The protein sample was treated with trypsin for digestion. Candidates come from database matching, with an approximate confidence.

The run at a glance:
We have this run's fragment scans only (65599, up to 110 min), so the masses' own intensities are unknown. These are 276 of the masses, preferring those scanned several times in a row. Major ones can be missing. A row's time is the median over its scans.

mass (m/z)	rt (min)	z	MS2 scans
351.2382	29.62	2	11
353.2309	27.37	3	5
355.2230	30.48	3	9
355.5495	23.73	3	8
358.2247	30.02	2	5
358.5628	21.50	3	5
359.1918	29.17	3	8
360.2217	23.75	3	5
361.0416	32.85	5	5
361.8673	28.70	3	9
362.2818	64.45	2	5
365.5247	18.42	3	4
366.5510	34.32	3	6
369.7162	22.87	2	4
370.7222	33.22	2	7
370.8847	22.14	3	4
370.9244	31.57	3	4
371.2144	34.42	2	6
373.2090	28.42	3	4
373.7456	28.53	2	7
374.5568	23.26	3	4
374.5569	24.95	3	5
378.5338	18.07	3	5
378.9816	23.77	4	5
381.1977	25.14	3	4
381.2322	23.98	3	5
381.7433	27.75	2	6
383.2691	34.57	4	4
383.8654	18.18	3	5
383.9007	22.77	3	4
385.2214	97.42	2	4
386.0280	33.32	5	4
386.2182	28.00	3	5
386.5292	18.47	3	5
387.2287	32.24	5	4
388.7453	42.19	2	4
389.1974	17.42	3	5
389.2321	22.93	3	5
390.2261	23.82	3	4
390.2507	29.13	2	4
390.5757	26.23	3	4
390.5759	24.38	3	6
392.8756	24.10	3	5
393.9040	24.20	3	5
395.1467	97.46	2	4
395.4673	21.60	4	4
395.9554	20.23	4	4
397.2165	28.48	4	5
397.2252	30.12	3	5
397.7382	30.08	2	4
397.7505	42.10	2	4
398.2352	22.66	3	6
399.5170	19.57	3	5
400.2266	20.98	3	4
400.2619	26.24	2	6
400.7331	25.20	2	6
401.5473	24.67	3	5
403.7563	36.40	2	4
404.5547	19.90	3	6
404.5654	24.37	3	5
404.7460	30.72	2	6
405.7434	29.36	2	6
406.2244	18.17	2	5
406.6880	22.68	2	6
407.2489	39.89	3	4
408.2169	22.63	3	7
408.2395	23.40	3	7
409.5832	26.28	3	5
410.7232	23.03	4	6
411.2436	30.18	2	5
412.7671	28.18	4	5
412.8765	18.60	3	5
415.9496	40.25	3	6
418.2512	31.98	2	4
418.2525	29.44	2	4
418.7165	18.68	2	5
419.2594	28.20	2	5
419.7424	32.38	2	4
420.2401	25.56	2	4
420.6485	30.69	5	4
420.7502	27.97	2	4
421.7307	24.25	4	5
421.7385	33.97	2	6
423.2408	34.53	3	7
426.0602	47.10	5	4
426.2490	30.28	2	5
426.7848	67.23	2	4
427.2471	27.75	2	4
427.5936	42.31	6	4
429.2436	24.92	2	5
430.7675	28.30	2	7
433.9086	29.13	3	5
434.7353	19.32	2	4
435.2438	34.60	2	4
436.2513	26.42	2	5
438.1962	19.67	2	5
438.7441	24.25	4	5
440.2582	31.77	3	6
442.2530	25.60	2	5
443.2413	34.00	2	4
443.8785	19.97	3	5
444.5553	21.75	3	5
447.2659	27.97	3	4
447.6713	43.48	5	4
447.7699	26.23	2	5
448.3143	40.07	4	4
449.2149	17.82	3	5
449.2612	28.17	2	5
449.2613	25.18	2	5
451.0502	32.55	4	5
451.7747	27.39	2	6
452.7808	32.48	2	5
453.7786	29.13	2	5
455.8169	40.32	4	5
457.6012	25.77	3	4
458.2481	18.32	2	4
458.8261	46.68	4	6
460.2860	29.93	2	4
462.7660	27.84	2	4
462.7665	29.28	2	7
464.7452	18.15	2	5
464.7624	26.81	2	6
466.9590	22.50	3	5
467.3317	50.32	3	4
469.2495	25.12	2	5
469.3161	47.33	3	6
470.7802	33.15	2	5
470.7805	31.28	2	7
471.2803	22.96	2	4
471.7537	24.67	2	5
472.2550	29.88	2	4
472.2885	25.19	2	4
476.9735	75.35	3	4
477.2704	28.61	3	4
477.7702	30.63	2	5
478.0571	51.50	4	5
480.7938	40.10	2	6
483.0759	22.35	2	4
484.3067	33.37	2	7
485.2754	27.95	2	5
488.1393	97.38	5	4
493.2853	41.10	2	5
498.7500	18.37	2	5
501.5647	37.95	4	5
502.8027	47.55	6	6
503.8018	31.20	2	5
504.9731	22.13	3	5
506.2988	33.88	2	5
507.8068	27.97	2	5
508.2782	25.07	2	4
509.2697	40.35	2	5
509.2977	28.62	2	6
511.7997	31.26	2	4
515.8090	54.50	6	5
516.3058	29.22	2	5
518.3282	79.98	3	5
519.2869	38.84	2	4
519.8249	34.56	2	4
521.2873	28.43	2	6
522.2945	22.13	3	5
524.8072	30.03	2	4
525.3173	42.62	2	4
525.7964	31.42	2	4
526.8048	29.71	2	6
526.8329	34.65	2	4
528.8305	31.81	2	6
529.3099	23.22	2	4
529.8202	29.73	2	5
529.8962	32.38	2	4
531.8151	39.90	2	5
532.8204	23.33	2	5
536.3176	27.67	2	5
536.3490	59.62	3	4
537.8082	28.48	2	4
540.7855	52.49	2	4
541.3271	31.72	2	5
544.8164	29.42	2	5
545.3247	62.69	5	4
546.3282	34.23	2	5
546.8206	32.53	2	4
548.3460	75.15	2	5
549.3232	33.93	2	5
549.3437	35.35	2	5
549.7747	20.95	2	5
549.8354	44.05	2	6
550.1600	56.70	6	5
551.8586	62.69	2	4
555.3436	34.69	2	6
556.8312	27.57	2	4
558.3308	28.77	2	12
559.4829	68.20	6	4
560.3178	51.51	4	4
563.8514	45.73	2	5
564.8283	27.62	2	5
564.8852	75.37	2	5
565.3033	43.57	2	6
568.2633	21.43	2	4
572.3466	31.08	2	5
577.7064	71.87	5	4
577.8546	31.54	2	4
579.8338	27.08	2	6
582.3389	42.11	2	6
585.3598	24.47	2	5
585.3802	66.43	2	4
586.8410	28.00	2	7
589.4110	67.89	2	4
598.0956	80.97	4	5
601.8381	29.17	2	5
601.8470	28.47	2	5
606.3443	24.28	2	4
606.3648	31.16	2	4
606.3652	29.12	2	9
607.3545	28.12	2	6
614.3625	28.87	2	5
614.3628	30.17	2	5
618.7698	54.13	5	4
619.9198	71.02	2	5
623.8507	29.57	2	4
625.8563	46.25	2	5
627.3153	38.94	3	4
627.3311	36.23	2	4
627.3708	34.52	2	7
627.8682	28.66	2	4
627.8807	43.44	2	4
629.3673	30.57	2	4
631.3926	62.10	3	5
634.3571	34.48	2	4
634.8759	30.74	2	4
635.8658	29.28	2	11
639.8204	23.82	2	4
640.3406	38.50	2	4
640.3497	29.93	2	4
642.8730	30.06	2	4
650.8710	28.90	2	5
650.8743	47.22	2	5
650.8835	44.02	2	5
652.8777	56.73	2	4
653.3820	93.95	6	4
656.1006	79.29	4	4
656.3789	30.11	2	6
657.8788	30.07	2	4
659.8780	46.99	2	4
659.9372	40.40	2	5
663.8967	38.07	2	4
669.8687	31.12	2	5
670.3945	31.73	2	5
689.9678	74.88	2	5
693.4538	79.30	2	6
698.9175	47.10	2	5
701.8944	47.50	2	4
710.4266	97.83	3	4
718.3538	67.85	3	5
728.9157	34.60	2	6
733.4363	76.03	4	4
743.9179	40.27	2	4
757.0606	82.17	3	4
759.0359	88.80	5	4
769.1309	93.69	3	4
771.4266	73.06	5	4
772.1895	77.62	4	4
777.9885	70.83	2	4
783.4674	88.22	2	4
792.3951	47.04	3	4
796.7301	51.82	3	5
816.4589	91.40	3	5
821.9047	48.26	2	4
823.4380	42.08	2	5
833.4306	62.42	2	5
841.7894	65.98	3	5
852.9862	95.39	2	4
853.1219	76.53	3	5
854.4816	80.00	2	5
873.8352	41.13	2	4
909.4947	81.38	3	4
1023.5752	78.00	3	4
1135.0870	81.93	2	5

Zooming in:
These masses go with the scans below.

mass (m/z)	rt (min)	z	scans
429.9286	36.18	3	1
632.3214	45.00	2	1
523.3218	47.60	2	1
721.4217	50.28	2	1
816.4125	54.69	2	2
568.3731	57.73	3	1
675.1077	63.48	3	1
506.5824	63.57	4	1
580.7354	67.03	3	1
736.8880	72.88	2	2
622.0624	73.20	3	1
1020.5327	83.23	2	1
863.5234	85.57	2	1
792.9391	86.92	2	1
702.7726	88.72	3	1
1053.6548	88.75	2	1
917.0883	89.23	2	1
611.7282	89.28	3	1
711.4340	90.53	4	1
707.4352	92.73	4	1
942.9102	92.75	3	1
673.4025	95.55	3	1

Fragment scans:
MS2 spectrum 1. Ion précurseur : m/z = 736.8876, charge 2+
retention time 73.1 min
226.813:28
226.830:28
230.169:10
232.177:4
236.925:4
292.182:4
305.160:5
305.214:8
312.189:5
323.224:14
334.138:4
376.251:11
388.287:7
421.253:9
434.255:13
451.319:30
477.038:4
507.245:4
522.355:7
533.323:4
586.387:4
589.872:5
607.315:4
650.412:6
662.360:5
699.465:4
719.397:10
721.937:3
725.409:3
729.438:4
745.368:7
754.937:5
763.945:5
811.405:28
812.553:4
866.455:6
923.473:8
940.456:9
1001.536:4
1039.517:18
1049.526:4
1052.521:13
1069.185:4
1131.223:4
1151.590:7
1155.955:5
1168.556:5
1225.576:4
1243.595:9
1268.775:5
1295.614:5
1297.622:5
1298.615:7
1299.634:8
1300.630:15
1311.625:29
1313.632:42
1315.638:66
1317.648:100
Ions assigned:
y2-NH3 305.160
tag ion 305.214
internal-EGF 334.138
y3 421.253
b1 434.255
b2 533.323
y5 607.315
b3 662.360
b4 719.397
y7 811.405
b5 866.455
b6 923.473
y8 940.456
y9 1039.517
b7 1052.521
b8 1151.590
Sequences that fit: {"(+304.21)-EVEGFGEVFR": 0.99}

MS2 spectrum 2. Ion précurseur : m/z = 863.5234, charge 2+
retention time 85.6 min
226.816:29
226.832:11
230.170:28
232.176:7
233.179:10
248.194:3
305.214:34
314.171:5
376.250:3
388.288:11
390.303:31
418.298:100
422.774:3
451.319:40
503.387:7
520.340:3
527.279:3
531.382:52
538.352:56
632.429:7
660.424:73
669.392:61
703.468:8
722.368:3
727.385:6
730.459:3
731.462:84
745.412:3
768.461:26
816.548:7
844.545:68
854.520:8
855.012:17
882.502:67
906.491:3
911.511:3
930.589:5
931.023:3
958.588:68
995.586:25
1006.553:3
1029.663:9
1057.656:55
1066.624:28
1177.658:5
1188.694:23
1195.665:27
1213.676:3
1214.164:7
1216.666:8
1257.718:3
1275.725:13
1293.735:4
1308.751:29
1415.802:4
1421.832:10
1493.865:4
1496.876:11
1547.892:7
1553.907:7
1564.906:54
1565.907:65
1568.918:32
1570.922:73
Ions assigned:
tag ion 305.214
internal-IEA 314.171
a1 390.303
b1 418.298
y1 451.319
a2 503.387
y2-H2O 520.340
b2 531.382
y2 538.352
a3 632.429
b3 660.424
y3 669.392
a4 703.468
b4 731.462
y4 768.461
a5 816.548
b5 844.545
parent-H2O^2 854.520
parent-NH3^2 855.012
y5 882.502
a6 930.589
b6 958.588
y6 995.586
a7 1029.663
b7 1057.656
y7 1066.624
y8-H2O 1177.658
b8 1188.694
y8 1195.665
b9-H2O 1257.718
b9 1275.725
y9 1308.751
Sequences that fit: {"(+304.21)-LIEAINVMSK(+304.21)": 0.99}

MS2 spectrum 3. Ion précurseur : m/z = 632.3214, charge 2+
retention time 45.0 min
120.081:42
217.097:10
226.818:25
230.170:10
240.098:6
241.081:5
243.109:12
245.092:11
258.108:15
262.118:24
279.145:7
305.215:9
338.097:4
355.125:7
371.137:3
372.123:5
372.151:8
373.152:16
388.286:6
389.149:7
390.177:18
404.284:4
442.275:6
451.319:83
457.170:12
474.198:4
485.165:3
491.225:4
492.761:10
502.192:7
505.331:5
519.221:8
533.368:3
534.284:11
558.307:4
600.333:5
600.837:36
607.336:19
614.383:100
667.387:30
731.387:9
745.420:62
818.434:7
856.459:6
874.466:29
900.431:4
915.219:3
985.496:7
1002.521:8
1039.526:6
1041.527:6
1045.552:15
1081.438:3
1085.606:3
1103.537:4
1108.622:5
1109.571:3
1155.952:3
Ions assigned:
imm. F 120.081
internal-QE-H2O 240.098
internal-NQ 243.109
b2-NH3 245.092
internal-QE 258.108
b2 262.118
tag ion 305.215
internal-QEM-H2O 371.137
internal-NQE 372.151
b3-NH3 373.152
internal-QEM 389.149
b3 390.177
y1 451.319
a4 491.225
y5-H2O^2 492.761
b4-NH3 502.192
b4 519.221
y2 614.383
y3 745.420
y4-H2O 856.459
y4 874.466
y5-NH3 985.496
y5 1002.521
Sequences that fit: {"FNQEMYK(+304.21)": 0.98}

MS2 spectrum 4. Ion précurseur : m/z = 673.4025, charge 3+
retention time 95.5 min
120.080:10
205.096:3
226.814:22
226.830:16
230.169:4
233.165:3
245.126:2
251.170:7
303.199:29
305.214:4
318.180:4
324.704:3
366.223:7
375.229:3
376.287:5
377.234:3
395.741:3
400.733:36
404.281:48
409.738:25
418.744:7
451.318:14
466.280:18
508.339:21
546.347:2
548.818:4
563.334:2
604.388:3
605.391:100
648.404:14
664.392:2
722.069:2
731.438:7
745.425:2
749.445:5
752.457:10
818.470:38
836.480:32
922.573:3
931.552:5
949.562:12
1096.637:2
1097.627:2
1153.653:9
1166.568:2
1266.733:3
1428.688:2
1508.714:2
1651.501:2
Ions assigned:
imm. F 120.080
internal-FG 205.096
internal-PF 245.126
y3^2 303.199
tag ion 305.214
internal-IFG 318.180
a1 376.287
b1 404.281
y1 451.318
y2 508.339
y3 605.391
b3 648.404
b4-H2O 731.438
b4 749.445
y4 752.457
b5-H2O 818.470
b5 836.480
b6-H2O 931.552
b6 949.562
b7 1096.637
b8 1153.653
b9 1266.733
Sequences that fit: {"(+304.21)-VPFTSIFGLFPGK(+304.21)": 0.85, "(+304.21)-VPFTSLFGLFPGK(+304.21)": 0.10}

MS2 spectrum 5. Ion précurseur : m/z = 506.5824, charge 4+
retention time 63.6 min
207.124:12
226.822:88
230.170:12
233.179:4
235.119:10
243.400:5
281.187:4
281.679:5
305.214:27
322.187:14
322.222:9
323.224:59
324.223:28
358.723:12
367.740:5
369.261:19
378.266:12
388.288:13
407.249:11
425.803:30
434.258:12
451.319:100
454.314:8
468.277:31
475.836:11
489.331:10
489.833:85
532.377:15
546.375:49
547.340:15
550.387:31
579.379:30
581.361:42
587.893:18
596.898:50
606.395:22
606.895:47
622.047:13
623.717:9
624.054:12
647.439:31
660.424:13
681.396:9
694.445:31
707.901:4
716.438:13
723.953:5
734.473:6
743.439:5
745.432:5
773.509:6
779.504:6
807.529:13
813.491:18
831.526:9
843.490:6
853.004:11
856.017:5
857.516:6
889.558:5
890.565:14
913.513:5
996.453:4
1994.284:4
Ions assigned:
tag ion 305.214
y3^2 324.223
y4^2 367.740
b1^2 369.261
b2^2 425.803
y1 451.319
b3^2 489.833
y2-H2O 532.377
b4^2 546.375
y2 550.387
b5-H2O^2 587.893
b5^2 596.898
y3 647.439
y4 734.473
y5 831.526
Sequences that fit: {"(+304.21)-K(+304.21)LQLTPSPVK(+304.21)": 0.99}

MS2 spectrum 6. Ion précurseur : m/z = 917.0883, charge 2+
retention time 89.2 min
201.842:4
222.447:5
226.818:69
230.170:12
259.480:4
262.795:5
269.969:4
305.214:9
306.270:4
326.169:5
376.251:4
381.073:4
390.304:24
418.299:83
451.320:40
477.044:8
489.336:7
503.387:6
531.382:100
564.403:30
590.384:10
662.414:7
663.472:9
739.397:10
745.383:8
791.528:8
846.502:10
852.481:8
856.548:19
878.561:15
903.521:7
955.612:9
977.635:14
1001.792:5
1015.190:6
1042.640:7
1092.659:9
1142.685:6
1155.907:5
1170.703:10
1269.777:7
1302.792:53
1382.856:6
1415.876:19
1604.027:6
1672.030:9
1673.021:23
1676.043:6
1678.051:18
Ions assigned:
tag ion 305.214
internal-PLD 326.169
a1 390.304
b1 418.299
y1 451.320
a2 503.387
b2 531.382
y2 564.403
y3 663.472
y4 791.528
b5 856.548
y5 878.561
b6 955.612
y6 977.635
b7 1042.640
y7 1092.659
b8 1170.703
b9 1269.777
y9 1302.792
b10 1382.856
y10 1415.876
Sequences that fit: {"(+304.21)-IIPLDVSQVLK(+304.21)": 0.99}

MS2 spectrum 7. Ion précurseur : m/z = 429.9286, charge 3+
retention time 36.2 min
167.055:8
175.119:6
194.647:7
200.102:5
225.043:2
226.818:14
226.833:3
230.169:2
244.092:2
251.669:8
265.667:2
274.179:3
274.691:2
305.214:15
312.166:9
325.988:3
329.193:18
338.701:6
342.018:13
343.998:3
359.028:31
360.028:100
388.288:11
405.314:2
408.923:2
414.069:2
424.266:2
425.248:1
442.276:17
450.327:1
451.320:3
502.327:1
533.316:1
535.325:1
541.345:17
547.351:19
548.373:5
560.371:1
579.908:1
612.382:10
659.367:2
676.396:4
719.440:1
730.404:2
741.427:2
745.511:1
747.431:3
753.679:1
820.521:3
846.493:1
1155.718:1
Ions assigned:
y1 175.119
b2-NH3^2 265.667
b2^2 274.179
tag ion 305.214
y3-NH3 312.166
y3 329.193
b3^2 338.701
a1 405.314
y4-H2O 424.266
y4-NH3 425.248
y4 442.276
y5 541.345
b2 547.351
y6 612.382
b3-NH3 659.367
b3 676.396
a4 719.440
b4-NH3 730.404
y7 741.427
b4 747.431
b5 846.493
Sequences that fit: {"K(+304.21)NEAVLPGR": 0.75, "(+304.21)-KNEAVLPGR": 0.15}

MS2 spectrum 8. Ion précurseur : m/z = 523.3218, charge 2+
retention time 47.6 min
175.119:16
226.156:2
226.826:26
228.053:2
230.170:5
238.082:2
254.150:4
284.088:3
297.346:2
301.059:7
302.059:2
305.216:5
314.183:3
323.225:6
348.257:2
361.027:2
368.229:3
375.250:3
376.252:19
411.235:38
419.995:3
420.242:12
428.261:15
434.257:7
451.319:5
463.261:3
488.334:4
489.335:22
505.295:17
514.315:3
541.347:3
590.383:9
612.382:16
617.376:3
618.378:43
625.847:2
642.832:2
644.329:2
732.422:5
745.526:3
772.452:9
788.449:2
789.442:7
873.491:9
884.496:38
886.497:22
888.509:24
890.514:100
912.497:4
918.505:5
Ions assigned:
y1 175.119
internal-PGV 254.150
tag ion 305.216
y3-NH3 314.183
y4-NH3 411.235
y4 428.261
b1 434.257
b2 505.295
parent-H2O^2 514.315
y5 541.347
a3 590.383
y6 612.382
b3 618.378
b5 772.452
Sequences that fit: {"(+304.21)-EAIPGVR": 0.70}

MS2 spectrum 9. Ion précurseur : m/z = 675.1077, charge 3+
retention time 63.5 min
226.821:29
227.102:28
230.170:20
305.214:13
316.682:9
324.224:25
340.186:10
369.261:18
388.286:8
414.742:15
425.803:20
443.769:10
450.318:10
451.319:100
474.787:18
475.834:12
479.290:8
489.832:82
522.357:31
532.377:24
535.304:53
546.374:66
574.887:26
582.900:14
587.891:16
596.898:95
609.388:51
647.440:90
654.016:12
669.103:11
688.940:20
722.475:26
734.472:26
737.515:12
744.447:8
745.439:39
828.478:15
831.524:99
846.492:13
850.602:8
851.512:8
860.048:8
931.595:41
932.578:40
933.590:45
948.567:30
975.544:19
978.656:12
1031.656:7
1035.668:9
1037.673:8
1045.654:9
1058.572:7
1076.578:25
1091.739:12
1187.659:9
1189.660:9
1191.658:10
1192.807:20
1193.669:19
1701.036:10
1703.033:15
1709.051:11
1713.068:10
Same neutral mass as scan 5, in a different charge state and at about the same time. Shared peaks include scan 5's b3^2, b4^2, b5^2, y1, y3, y3^2, y4 and y5.
Ions assigned:
tag ion 305.214
y3^2 324.224
b1^2 369.261
b2^2 425.803
y1 451.319
b3^2 489.832
y2-H2O 532.377
b4^2 546.374
b5-H2O^2 587.891
b5^2 596.898
y3 647.440
parent-H2O^3 669.103
b7^2 688.940
y4 734.472
b1 737.515
y5 831.524
b2 850.602
y6 932.578
b3 978.656
y7 1045.654
b4 1091.739
Sequences that fit: {"(+304.21)-K(+304.21)LQLTPSPVK(+304.21)": 0.99}
Looks chimeric with: (+304.21)-TEPLTETPELSAK(+304.21) (3+, m/z 675.39): y2 522.357, b2 535.304, y3 609.388, y4 722.475, b4 745.439, b5 846.492, y5 851.512, y6 948.567, b7 1076.578

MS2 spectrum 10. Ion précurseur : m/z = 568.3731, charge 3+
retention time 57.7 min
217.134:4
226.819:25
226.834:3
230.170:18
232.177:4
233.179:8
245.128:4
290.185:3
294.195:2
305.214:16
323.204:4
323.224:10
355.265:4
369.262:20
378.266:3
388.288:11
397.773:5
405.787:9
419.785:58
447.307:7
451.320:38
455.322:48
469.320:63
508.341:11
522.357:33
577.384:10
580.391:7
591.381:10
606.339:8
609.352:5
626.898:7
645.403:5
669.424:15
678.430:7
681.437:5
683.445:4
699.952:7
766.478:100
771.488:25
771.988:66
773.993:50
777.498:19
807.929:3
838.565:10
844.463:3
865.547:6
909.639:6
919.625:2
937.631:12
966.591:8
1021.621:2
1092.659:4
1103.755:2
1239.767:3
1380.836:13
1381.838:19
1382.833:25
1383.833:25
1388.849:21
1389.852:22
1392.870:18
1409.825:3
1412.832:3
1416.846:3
Ions assigned:
tag ion 305.214
b1^2 369.262
b2^2 419.785
y1 451.320
b3^2 469.320
y2 522.357
b5^2 591.381
b6^2 626.898
y3 669.424
y4 766.478
b2 838.565
y5 865.547
a3 909.639
b3-H2O 919.625
b3 937.631
y6 966.591
Sequences that fit: {"(+304.21)-K(+304.21)TVPFAK(+304.21)": 0.99}

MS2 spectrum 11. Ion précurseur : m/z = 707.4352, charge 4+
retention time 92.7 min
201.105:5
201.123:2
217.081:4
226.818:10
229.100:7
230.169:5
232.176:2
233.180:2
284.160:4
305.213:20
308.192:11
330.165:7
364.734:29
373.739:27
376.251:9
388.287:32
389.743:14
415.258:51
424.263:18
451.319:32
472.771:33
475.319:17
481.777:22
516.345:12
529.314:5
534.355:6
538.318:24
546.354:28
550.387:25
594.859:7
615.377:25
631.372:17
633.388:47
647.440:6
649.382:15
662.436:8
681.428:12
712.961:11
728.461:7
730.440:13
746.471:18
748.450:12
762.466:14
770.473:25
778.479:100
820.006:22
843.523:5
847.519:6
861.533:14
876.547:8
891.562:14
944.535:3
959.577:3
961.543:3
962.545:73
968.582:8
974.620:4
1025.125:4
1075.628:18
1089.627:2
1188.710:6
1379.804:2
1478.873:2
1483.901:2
Ions assigned:
internal-PM-CO 201.105
internal-SL 201.123
internal-TD 217.081
internal-PM 229.100
tag ion 305.213
internal-LTD 330.165
b1 376.251
y4^2 389.743
y1 451.319
b2 475.319
internal-TK(+304.21)-H2O 516.345
internal-TK(+304.21) 534.355
b3 546.354
y2 550.387
b4-H2O 615.377
internal-DTK(+304.21)-H2O 631.372
b4 633.388
internal-TK(+304.21)L 647.440
internal-DTK(+304.21) 649.382
y6^2 662.436
y3 681.428
y7^2 712.961
b5-H2O 728.461
b5 746.471
internal-VDTK(+304.21) 748.450
internal-DTK(+304.21)L 762.466
y8^2 770.473
y4 778.479
y9^2 820.006
b6 847.519
y10^2 876.547
y5 891.562
b7-H2O 944.535
b13-H2O^2 959.577
b7 962.545
b13^2 968.582
b14^2 1025.125
b8 1075.628
b9 1188.710
Sequences that fit: {"(+304.21)-AVASLTDLLVDTK(+304.21)LPMVK(+304.21)": 0.99}

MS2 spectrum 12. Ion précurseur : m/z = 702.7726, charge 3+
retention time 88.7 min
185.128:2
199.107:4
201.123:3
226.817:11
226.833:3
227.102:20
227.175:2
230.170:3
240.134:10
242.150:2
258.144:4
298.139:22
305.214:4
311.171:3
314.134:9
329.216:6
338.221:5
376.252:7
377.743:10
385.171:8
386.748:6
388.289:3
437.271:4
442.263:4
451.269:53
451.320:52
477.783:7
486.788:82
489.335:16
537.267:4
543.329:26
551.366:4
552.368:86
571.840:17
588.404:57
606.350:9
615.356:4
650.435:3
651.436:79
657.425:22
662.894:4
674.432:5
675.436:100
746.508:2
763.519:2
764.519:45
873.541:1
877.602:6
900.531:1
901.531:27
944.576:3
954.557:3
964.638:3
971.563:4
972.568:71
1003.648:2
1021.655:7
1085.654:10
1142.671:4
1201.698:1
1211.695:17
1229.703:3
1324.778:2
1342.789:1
Ions assigned:
internal-AI 185.128
internal-PE-CO 199.107
internal-SL 201.123
internal-PE 227.102
internal-LI 227.175
internal-IGS-H2O 240.134
internal-AIG 242.150
internal-IGS 258.144
internal-PEA 298.139
tag ion 305.214
internal-SPE 314.134
b1 376.252
internal-SPEA 385.171
y1 451.320
b2 489.335
y2 552.368
b3 588.404
y3 651.436
b4-H2O 657.425
b4 675.436
y4-H2O 746.508
y4 764.519
a6 873.541
y5 877.602
b6 901.531
a7 944.576
b7-H2O 954.557
y6 964.638
b7 972.568
y7-H2O 1003.648
y7 1021.655
b8 1085.654
b9 1142.671
b10-H2O 1211.695
b10 1229.703
b11-H2O 1324.778
b11 1342.789
Sequences that fit: {"(+304.21)-ALVSPEAIGSLIVTK(+304.21)": 0.99}

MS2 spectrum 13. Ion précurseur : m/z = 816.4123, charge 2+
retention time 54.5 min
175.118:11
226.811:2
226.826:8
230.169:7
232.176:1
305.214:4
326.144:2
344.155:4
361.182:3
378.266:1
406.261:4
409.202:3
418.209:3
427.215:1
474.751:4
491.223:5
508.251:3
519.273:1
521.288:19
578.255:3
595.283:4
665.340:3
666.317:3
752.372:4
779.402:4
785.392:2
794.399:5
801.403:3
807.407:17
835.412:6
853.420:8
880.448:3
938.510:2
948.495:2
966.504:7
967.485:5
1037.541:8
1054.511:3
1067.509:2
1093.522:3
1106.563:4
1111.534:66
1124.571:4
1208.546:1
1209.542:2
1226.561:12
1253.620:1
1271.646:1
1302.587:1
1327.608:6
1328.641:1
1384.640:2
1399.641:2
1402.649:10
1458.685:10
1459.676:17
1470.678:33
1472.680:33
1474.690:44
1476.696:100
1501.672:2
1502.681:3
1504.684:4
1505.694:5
Ions assigned:
y1 175.118
tag ion 305.214
y3-NH3 344.155
y3 361.182
a1 378.266
b1 406.261
y4-NH3 491.223
y4 508.251
b2 521.288
y5-NH3 578.255
y5 595.283
b4 665.340
y6 666.317
b5 752.372
y7 779.402
parent-H2O^2 807.407
b6-H2O 835.412
b6 853.420
y8 880.448
a7 938.510
b7-H2O 948.495
b7 966.504
y9 967.485
b8 1037.541
y10 1054.511
y11-H2O 1093.522
b9-H2O 1106.563
y11 1111.534
b9 1124.571
y12-H2O 1208.546
y12-NH3 1209.542
y12 1226.561
b10-H2O 1253.620
b10 1271.646
Sequences that fit: {"(+304.21)-TDGSSTLASFGER": 0.99}

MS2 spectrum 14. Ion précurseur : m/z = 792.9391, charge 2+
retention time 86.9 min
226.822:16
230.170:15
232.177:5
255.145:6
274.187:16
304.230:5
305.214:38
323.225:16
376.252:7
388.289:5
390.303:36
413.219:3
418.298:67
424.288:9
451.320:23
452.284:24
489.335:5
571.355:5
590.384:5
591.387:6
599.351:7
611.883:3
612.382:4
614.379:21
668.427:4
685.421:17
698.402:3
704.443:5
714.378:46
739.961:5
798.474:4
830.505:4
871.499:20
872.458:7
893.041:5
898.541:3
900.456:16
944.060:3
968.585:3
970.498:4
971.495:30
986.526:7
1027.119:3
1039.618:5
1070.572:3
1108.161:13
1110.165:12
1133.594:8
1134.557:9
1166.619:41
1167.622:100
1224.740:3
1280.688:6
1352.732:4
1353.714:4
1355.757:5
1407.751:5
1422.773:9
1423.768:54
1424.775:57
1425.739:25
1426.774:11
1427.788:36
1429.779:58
Ions assigned:
tag ion 305.214
a1 424.288
y1 451.320
b1 452.284
a2 571.355
b2 599.351
y2 614.379
y3 685.421
b3 714.378
y4 871.499
a4 872.458
b4 900.456
b5 971.495
y5 986.526
y6 1133.594
b6 1134.557
Sequences that fit: {"(+304.21)-FFDWAYK(+304.21)": 0.99}

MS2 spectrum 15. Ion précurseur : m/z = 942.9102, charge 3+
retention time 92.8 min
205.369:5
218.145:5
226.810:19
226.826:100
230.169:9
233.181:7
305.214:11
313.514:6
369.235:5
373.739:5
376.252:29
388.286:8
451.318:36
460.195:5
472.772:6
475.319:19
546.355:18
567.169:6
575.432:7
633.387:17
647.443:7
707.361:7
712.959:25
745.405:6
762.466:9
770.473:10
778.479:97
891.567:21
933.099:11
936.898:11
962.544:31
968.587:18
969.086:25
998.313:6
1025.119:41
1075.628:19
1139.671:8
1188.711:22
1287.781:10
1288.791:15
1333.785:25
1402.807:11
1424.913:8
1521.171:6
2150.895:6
Same neutral mass as scan 11, at another charge and at about the same time. The peaks in common include scan 11's b9, b13^2, b14^2, y1, y4, y5, y7^2 and y8^2.
Ions assigned:
tag ion 305.214
b1 376.252
y1 451.318
b2 475.319
b3 546.355
b4 633.387
internal-TK(+304.21)L 647.443
y7^2 712.959
internal-DTK(+304.21)L 762.466
y8^2 770.473
y4 778.479
y5 891.567
y11^2 933.099
parent-H2O^3 936.898
b7 962.544
b13^2 968.587
b13^2+i 969.086
b14^2 1025.119
b8 1075.628
b9 1188.711
b10 1287.781
b10+i 1288.791
b11 1402.807
y7 1424.913
Sequences that fit: {"(+304.21)-AVASLTDLLVDTK(+304.21)LPMVK(+304.21)": 0.99}

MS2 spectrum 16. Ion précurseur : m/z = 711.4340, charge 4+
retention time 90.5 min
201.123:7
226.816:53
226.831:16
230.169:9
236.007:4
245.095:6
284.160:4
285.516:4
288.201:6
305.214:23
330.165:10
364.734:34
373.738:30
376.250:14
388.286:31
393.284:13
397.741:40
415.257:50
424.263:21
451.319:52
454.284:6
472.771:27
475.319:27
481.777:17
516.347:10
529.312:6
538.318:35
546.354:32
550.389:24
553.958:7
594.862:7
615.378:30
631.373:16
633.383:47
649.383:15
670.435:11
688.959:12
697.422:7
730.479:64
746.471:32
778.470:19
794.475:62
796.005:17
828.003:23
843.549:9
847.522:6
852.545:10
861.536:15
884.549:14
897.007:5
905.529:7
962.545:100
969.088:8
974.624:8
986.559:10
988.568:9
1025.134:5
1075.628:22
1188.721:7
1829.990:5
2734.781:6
Against scan 11, this peptide measures about 16.00 Da heavier. Recurring here: that scan's b5, b6, b7, b8, b9, b14^2, y1 and y2. Shifted by that mass, divided by the ion's charge: that scan's y3 to 697.422, y4 to 794.475, y4^2 to 397.741, y6^2 to 670.435, y8^2 to 778.470.
Ions assigned:
internal-SL 201.123
internal-PM(+15.99) 245.095
tag ion 305.214
internal-LTD 330.165
b1 376.250
y4^2 397.741
y1 451.319
y5^2 454.284
b2 475.319
b3 546.354
y2 550.389
b4-H2O 615.378
internal-DTK(+304.21)-H2O 631.373
b4 633.383
internal-DTK(+304.21) 649.383
y6^2 670.435
y3 697.422
y4-CH4SO 730.479
b5 746.471
y8^2 778.470
y4 794.475
y9-CH4SO^2 796.005
y9^2 828.003
b6 847.522
y10-CH4SO^2 852.545
y10^2 884.549
b7 962.545
b14^2 1025.134
b8 1075.628
b9 1188.721
Sequences that fit: {"(+304.21)-AVASLTDLLVDTK(+304.21)LPM(+15.99)VK(+304.21)": 0.99}

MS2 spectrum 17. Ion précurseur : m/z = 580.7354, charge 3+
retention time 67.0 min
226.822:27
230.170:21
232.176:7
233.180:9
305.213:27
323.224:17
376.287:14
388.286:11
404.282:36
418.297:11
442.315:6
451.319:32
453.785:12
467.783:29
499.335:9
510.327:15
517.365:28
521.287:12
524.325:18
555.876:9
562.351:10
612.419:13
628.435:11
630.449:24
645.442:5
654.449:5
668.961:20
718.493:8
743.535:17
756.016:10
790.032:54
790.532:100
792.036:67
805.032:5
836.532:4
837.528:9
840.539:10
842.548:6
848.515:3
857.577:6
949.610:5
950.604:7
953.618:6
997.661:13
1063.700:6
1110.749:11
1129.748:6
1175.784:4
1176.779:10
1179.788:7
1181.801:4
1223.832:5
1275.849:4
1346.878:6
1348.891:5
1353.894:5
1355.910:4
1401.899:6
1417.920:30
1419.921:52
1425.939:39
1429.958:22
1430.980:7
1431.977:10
Ions assigned:
tag ion 305.213
a1 376.287
b1 404.282
y2^2 442.315
y1 451.319
y3^2 499.335
b2 517.365
y4^2 555.876
y5^2 612.419
b3 630.449
b6^2 645.442
y6^2 668.961
b4 743.535
b5 857.577
y3 997.661
y4 1110.749
y5 1223.832
Sequences that fit: {"(+304.21)-VLLINK(+304.21)K(+304.21)": 0.90}

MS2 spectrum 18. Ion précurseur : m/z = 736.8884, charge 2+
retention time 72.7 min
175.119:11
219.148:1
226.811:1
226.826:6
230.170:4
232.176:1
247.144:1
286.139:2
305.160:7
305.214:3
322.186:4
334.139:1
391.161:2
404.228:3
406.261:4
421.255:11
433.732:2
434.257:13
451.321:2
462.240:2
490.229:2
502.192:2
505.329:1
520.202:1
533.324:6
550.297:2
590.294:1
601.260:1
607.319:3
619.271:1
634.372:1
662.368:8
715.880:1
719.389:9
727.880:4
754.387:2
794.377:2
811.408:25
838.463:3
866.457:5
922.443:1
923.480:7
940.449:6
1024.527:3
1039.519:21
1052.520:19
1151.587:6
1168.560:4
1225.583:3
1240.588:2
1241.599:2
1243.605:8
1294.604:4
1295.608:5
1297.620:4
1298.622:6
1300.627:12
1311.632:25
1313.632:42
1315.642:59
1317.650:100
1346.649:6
The same precursor as scan 1 and at about the same time. Recurring here: scan 1's b6, b7, b8, y3, y5, y7, y8 and y9.
Ions assigned:
y1 175.119
internal-VEG 286.139
y2-NH3 305.160
tag ion 305.214
y2 322.186
internal-EGF 334.139
internal-EGFG 391.161
y3-NH3 404.228
a1 406.261
y3 421.255
b1 434.257
a2 505.329
b2 533.324
y4 550.297
y5-NH3 590.294
y5 607.319
a3 634.372
b3 662.368
b4 719.389
parent-H2O^2 727.880
y6 754.387
y7-NH3 794.377
y7 811.408
a5 838.463
b5 866.457
y8-H2O 922.443
b6 923.480
y8 940.449
a7 1024.527
y9 1039.519
b7 1052.520
b8 1151.587
Sequences that fit: {"(+304.21)-EVEGFGEVFR": 0.99}

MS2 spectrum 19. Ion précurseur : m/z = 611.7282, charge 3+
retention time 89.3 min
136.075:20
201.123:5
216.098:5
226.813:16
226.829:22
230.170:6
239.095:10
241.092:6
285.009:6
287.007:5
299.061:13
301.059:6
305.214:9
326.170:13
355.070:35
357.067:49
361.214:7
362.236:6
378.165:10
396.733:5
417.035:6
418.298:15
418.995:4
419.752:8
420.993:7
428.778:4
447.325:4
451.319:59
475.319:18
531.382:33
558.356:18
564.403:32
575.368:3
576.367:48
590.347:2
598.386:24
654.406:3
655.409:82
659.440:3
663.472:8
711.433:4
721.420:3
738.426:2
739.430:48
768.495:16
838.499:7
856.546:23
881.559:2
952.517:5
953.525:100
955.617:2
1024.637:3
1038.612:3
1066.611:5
The same neutral mass as scan 6, in a different charge state and at about the same time. The peaks in common include scan 6's b1, b2, b5, b6, y1, y2 and y3.
Ions assigned:
tag ion 305.214
internal-PLD 326.170
b1 418.298
y1 451.319
b2 531.382
y2 564.403
y3 663.472
b5 856.546
b6 955.617
b7-H2O 1024.637
Sequences that fit: {"(+304.21)-IIPLDVSQVLK(+304.21)": 0.99}

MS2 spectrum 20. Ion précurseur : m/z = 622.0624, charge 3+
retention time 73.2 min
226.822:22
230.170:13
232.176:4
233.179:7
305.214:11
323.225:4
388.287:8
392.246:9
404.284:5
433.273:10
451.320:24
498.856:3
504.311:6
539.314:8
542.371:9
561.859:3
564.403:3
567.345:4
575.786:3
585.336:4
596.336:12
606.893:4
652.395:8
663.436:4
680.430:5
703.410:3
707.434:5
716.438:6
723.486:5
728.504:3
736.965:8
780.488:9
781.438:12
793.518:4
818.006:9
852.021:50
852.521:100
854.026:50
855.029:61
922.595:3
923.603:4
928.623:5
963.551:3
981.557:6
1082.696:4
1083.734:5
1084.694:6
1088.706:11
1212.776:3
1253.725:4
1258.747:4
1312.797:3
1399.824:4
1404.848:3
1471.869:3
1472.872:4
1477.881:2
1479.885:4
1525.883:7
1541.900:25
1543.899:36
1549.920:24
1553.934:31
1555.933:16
Ions assigned:
tag ion 305.214
b1 392.246
y1 451.320
y3^2 498.856
b2 539.314
y4^2 542.371
y5^2 606.893
b3 652.395
y6^2 663.436
b7^2 707.434
y7^2 736.965
b4 781.438
b6-H2O 963.551
b6 981.557
y4 1083.734
y5 1212.776
Sequences that fit: {"(+304.21)-SFLESLK(+304.21)K(+304.21)": 0.99}

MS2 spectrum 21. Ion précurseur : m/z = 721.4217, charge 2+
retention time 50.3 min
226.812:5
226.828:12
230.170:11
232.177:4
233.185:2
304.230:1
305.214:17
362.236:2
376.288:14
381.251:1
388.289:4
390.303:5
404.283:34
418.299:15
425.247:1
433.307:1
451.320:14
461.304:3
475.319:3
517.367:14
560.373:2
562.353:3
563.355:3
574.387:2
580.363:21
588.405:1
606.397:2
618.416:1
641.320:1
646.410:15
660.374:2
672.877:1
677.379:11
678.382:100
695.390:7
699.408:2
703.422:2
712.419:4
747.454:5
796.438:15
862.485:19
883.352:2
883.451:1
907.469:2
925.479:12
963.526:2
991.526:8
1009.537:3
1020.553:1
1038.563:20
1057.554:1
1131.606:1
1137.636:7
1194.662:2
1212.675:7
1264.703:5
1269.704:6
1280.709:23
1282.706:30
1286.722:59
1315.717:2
Ions assigned:
tag ion 305.214
a1 376.288
b1 404.283
y1-H2O 433.307
y1 451.320
b2 517.367
y2-H2O 562.353
y2 580.363
a3 618.416
b3 646.410
y3-H2O 677.379
y3 695.390
parent-H2O^2 712.419
b4 747.454
y4 796.438
b5 862.485
y5-H2O 907.469
y5 925.479
a6 963.526
b6 991.526
y6-H2O 1020.553
y6 1038.563
Sequences that fit: {"(+304.21)-VIETDEK(+304.21)": 0.99}

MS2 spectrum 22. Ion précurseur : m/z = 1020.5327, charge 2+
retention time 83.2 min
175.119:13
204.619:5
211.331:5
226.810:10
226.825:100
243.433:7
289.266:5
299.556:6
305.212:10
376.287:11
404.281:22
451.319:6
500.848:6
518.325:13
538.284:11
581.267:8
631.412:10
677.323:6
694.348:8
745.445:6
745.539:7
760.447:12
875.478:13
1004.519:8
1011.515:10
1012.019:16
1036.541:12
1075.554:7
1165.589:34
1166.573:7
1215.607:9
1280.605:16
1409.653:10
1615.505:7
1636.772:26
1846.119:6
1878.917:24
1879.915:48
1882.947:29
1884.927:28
Ions assigned:
y1 175.119
tag ion 305.212
a1 376.287
b1 404.281
b2 518.325
y4 581.267
b3 631.412
y5-NH3 677.323
y5 694.348
b4 760.447
b5 875.478
b6 1004.519
parent-H2O^2 1011.515
parent-NH3^2 1012.019
y9 1036.541
b7 1075.554
y10 1165.589
b9-H2O 1215.607
y11 1280.605
y12 1409.653
y14 1636.772
Sequences that fit: {"(+304.21)-VNLEDEAASIIYQDR": 0.99}

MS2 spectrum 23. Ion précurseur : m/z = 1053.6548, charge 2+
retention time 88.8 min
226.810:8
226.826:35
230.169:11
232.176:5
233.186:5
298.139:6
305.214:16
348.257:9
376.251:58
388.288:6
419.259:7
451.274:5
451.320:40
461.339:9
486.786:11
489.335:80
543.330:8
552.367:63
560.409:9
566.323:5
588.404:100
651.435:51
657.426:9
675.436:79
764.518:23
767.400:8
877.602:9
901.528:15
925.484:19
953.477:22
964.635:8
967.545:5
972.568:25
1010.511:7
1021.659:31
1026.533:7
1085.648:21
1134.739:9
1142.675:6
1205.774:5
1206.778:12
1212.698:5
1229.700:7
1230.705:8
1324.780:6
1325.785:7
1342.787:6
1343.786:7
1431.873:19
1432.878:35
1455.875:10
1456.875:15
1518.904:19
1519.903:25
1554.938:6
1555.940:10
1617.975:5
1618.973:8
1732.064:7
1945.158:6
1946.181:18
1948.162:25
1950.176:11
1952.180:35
The same neutral mass as scan 12, at another charge and at about the same time. Shared peaks include that scan's b11, y1, y2, y3, y4, y5, y6 and y7.
Ions assigned:
internal-PEA 298.139
tag ion 305.214
a1 348.257
b1 376.251
y1 451.320
a2 461.339
b2 489.335
y2 552.367
a3 560.409
b3 588.404
y3 651.435
b4-H2O 657.426
b4 675.436
y4 764.518
y5 877.602
b6 901.528
y6 964.635
b7 972.568
y7 1021.659
b8 1085.648
y8 1134.739
b9 1142.675
y9 1205.774
b10 1229.700
b10+i 1230.705
b11-H2O 1324.780
b11-H2O+i 1325.785
b11 1342.787
b11+i 1343.786
y11 1431.873
b12 1455.875
b12+i 1456.875
y12 1518.904
y12+i 1519.903
b13 1554.938
b13+i 1555.940
y13 1617.975
y13+i 1618.973
Sequences that fit: {"(+304.21)-ALVSPEAIGSLIVTK(+304.21)": 0.99}

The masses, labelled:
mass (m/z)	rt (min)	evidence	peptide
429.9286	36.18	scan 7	K(+304.21)NEAVLPGR (site uncertain)
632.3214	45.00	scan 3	FNQEMYK(+304.21)
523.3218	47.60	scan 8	(+304.21)-EAIPGVR (uncertain)
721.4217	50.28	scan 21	(+304.21)-VIETDEK(+304.21)
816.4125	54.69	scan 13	(+304.21)-TDGSSTLASFGER
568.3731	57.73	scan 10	(+304.21)-K(+304.21)TVPFAK(+304.21)
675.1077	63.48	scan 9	(+304.21)-K(+304.21)LQLTPSPVK(+304.21)
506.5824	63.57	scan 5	(+304.21)-K(+304.21)LQLTPSPVK(+304.21)
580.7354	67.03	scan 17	(+304.21)-VLLINK(+304.21)K(+304.21)
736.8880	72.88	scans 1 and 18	(+304.21)-EVEGFGEVFR
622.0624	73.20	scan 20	(+304.21)-SFLESLK(+304.21)K(+304.21)
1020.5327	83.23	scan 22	(+304.21)-VNLEDEAASIIYQDR
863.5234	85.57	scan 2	(+304.21)-LIEAINVMSK(+304.21)
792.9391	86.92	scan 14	(+304.21)-FFDWAYK(+304.21)
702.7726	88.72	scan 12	(+304.21)-ALVSPEAIGSLIVTK(+304.21)
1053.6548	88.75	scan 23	(+304.21)-ALVSPEAIGSLIVTK(+304.21)
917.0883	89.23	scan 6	(+304.21)-IIPLDVSQVLK(+304.21)
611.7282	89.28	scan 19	(+304.21)-IIPLDVSQVLK(+304.21)
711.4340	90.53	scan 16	(+304.21)-AVASLTDLLVDTK(+304.21)LPM(+15.99)VK(+304.21)
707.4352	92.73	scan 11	(+304.21)-AVASLTDLLVDTK(+304.21)LPMVK(+304.21)
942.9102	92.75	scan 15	(+304.21)-AVASLTDLLVDTK(+304.21)LPMVK(+304.21)
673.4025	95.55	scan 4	(+304.21)-VPFTSIFGLFPGK(+304.21)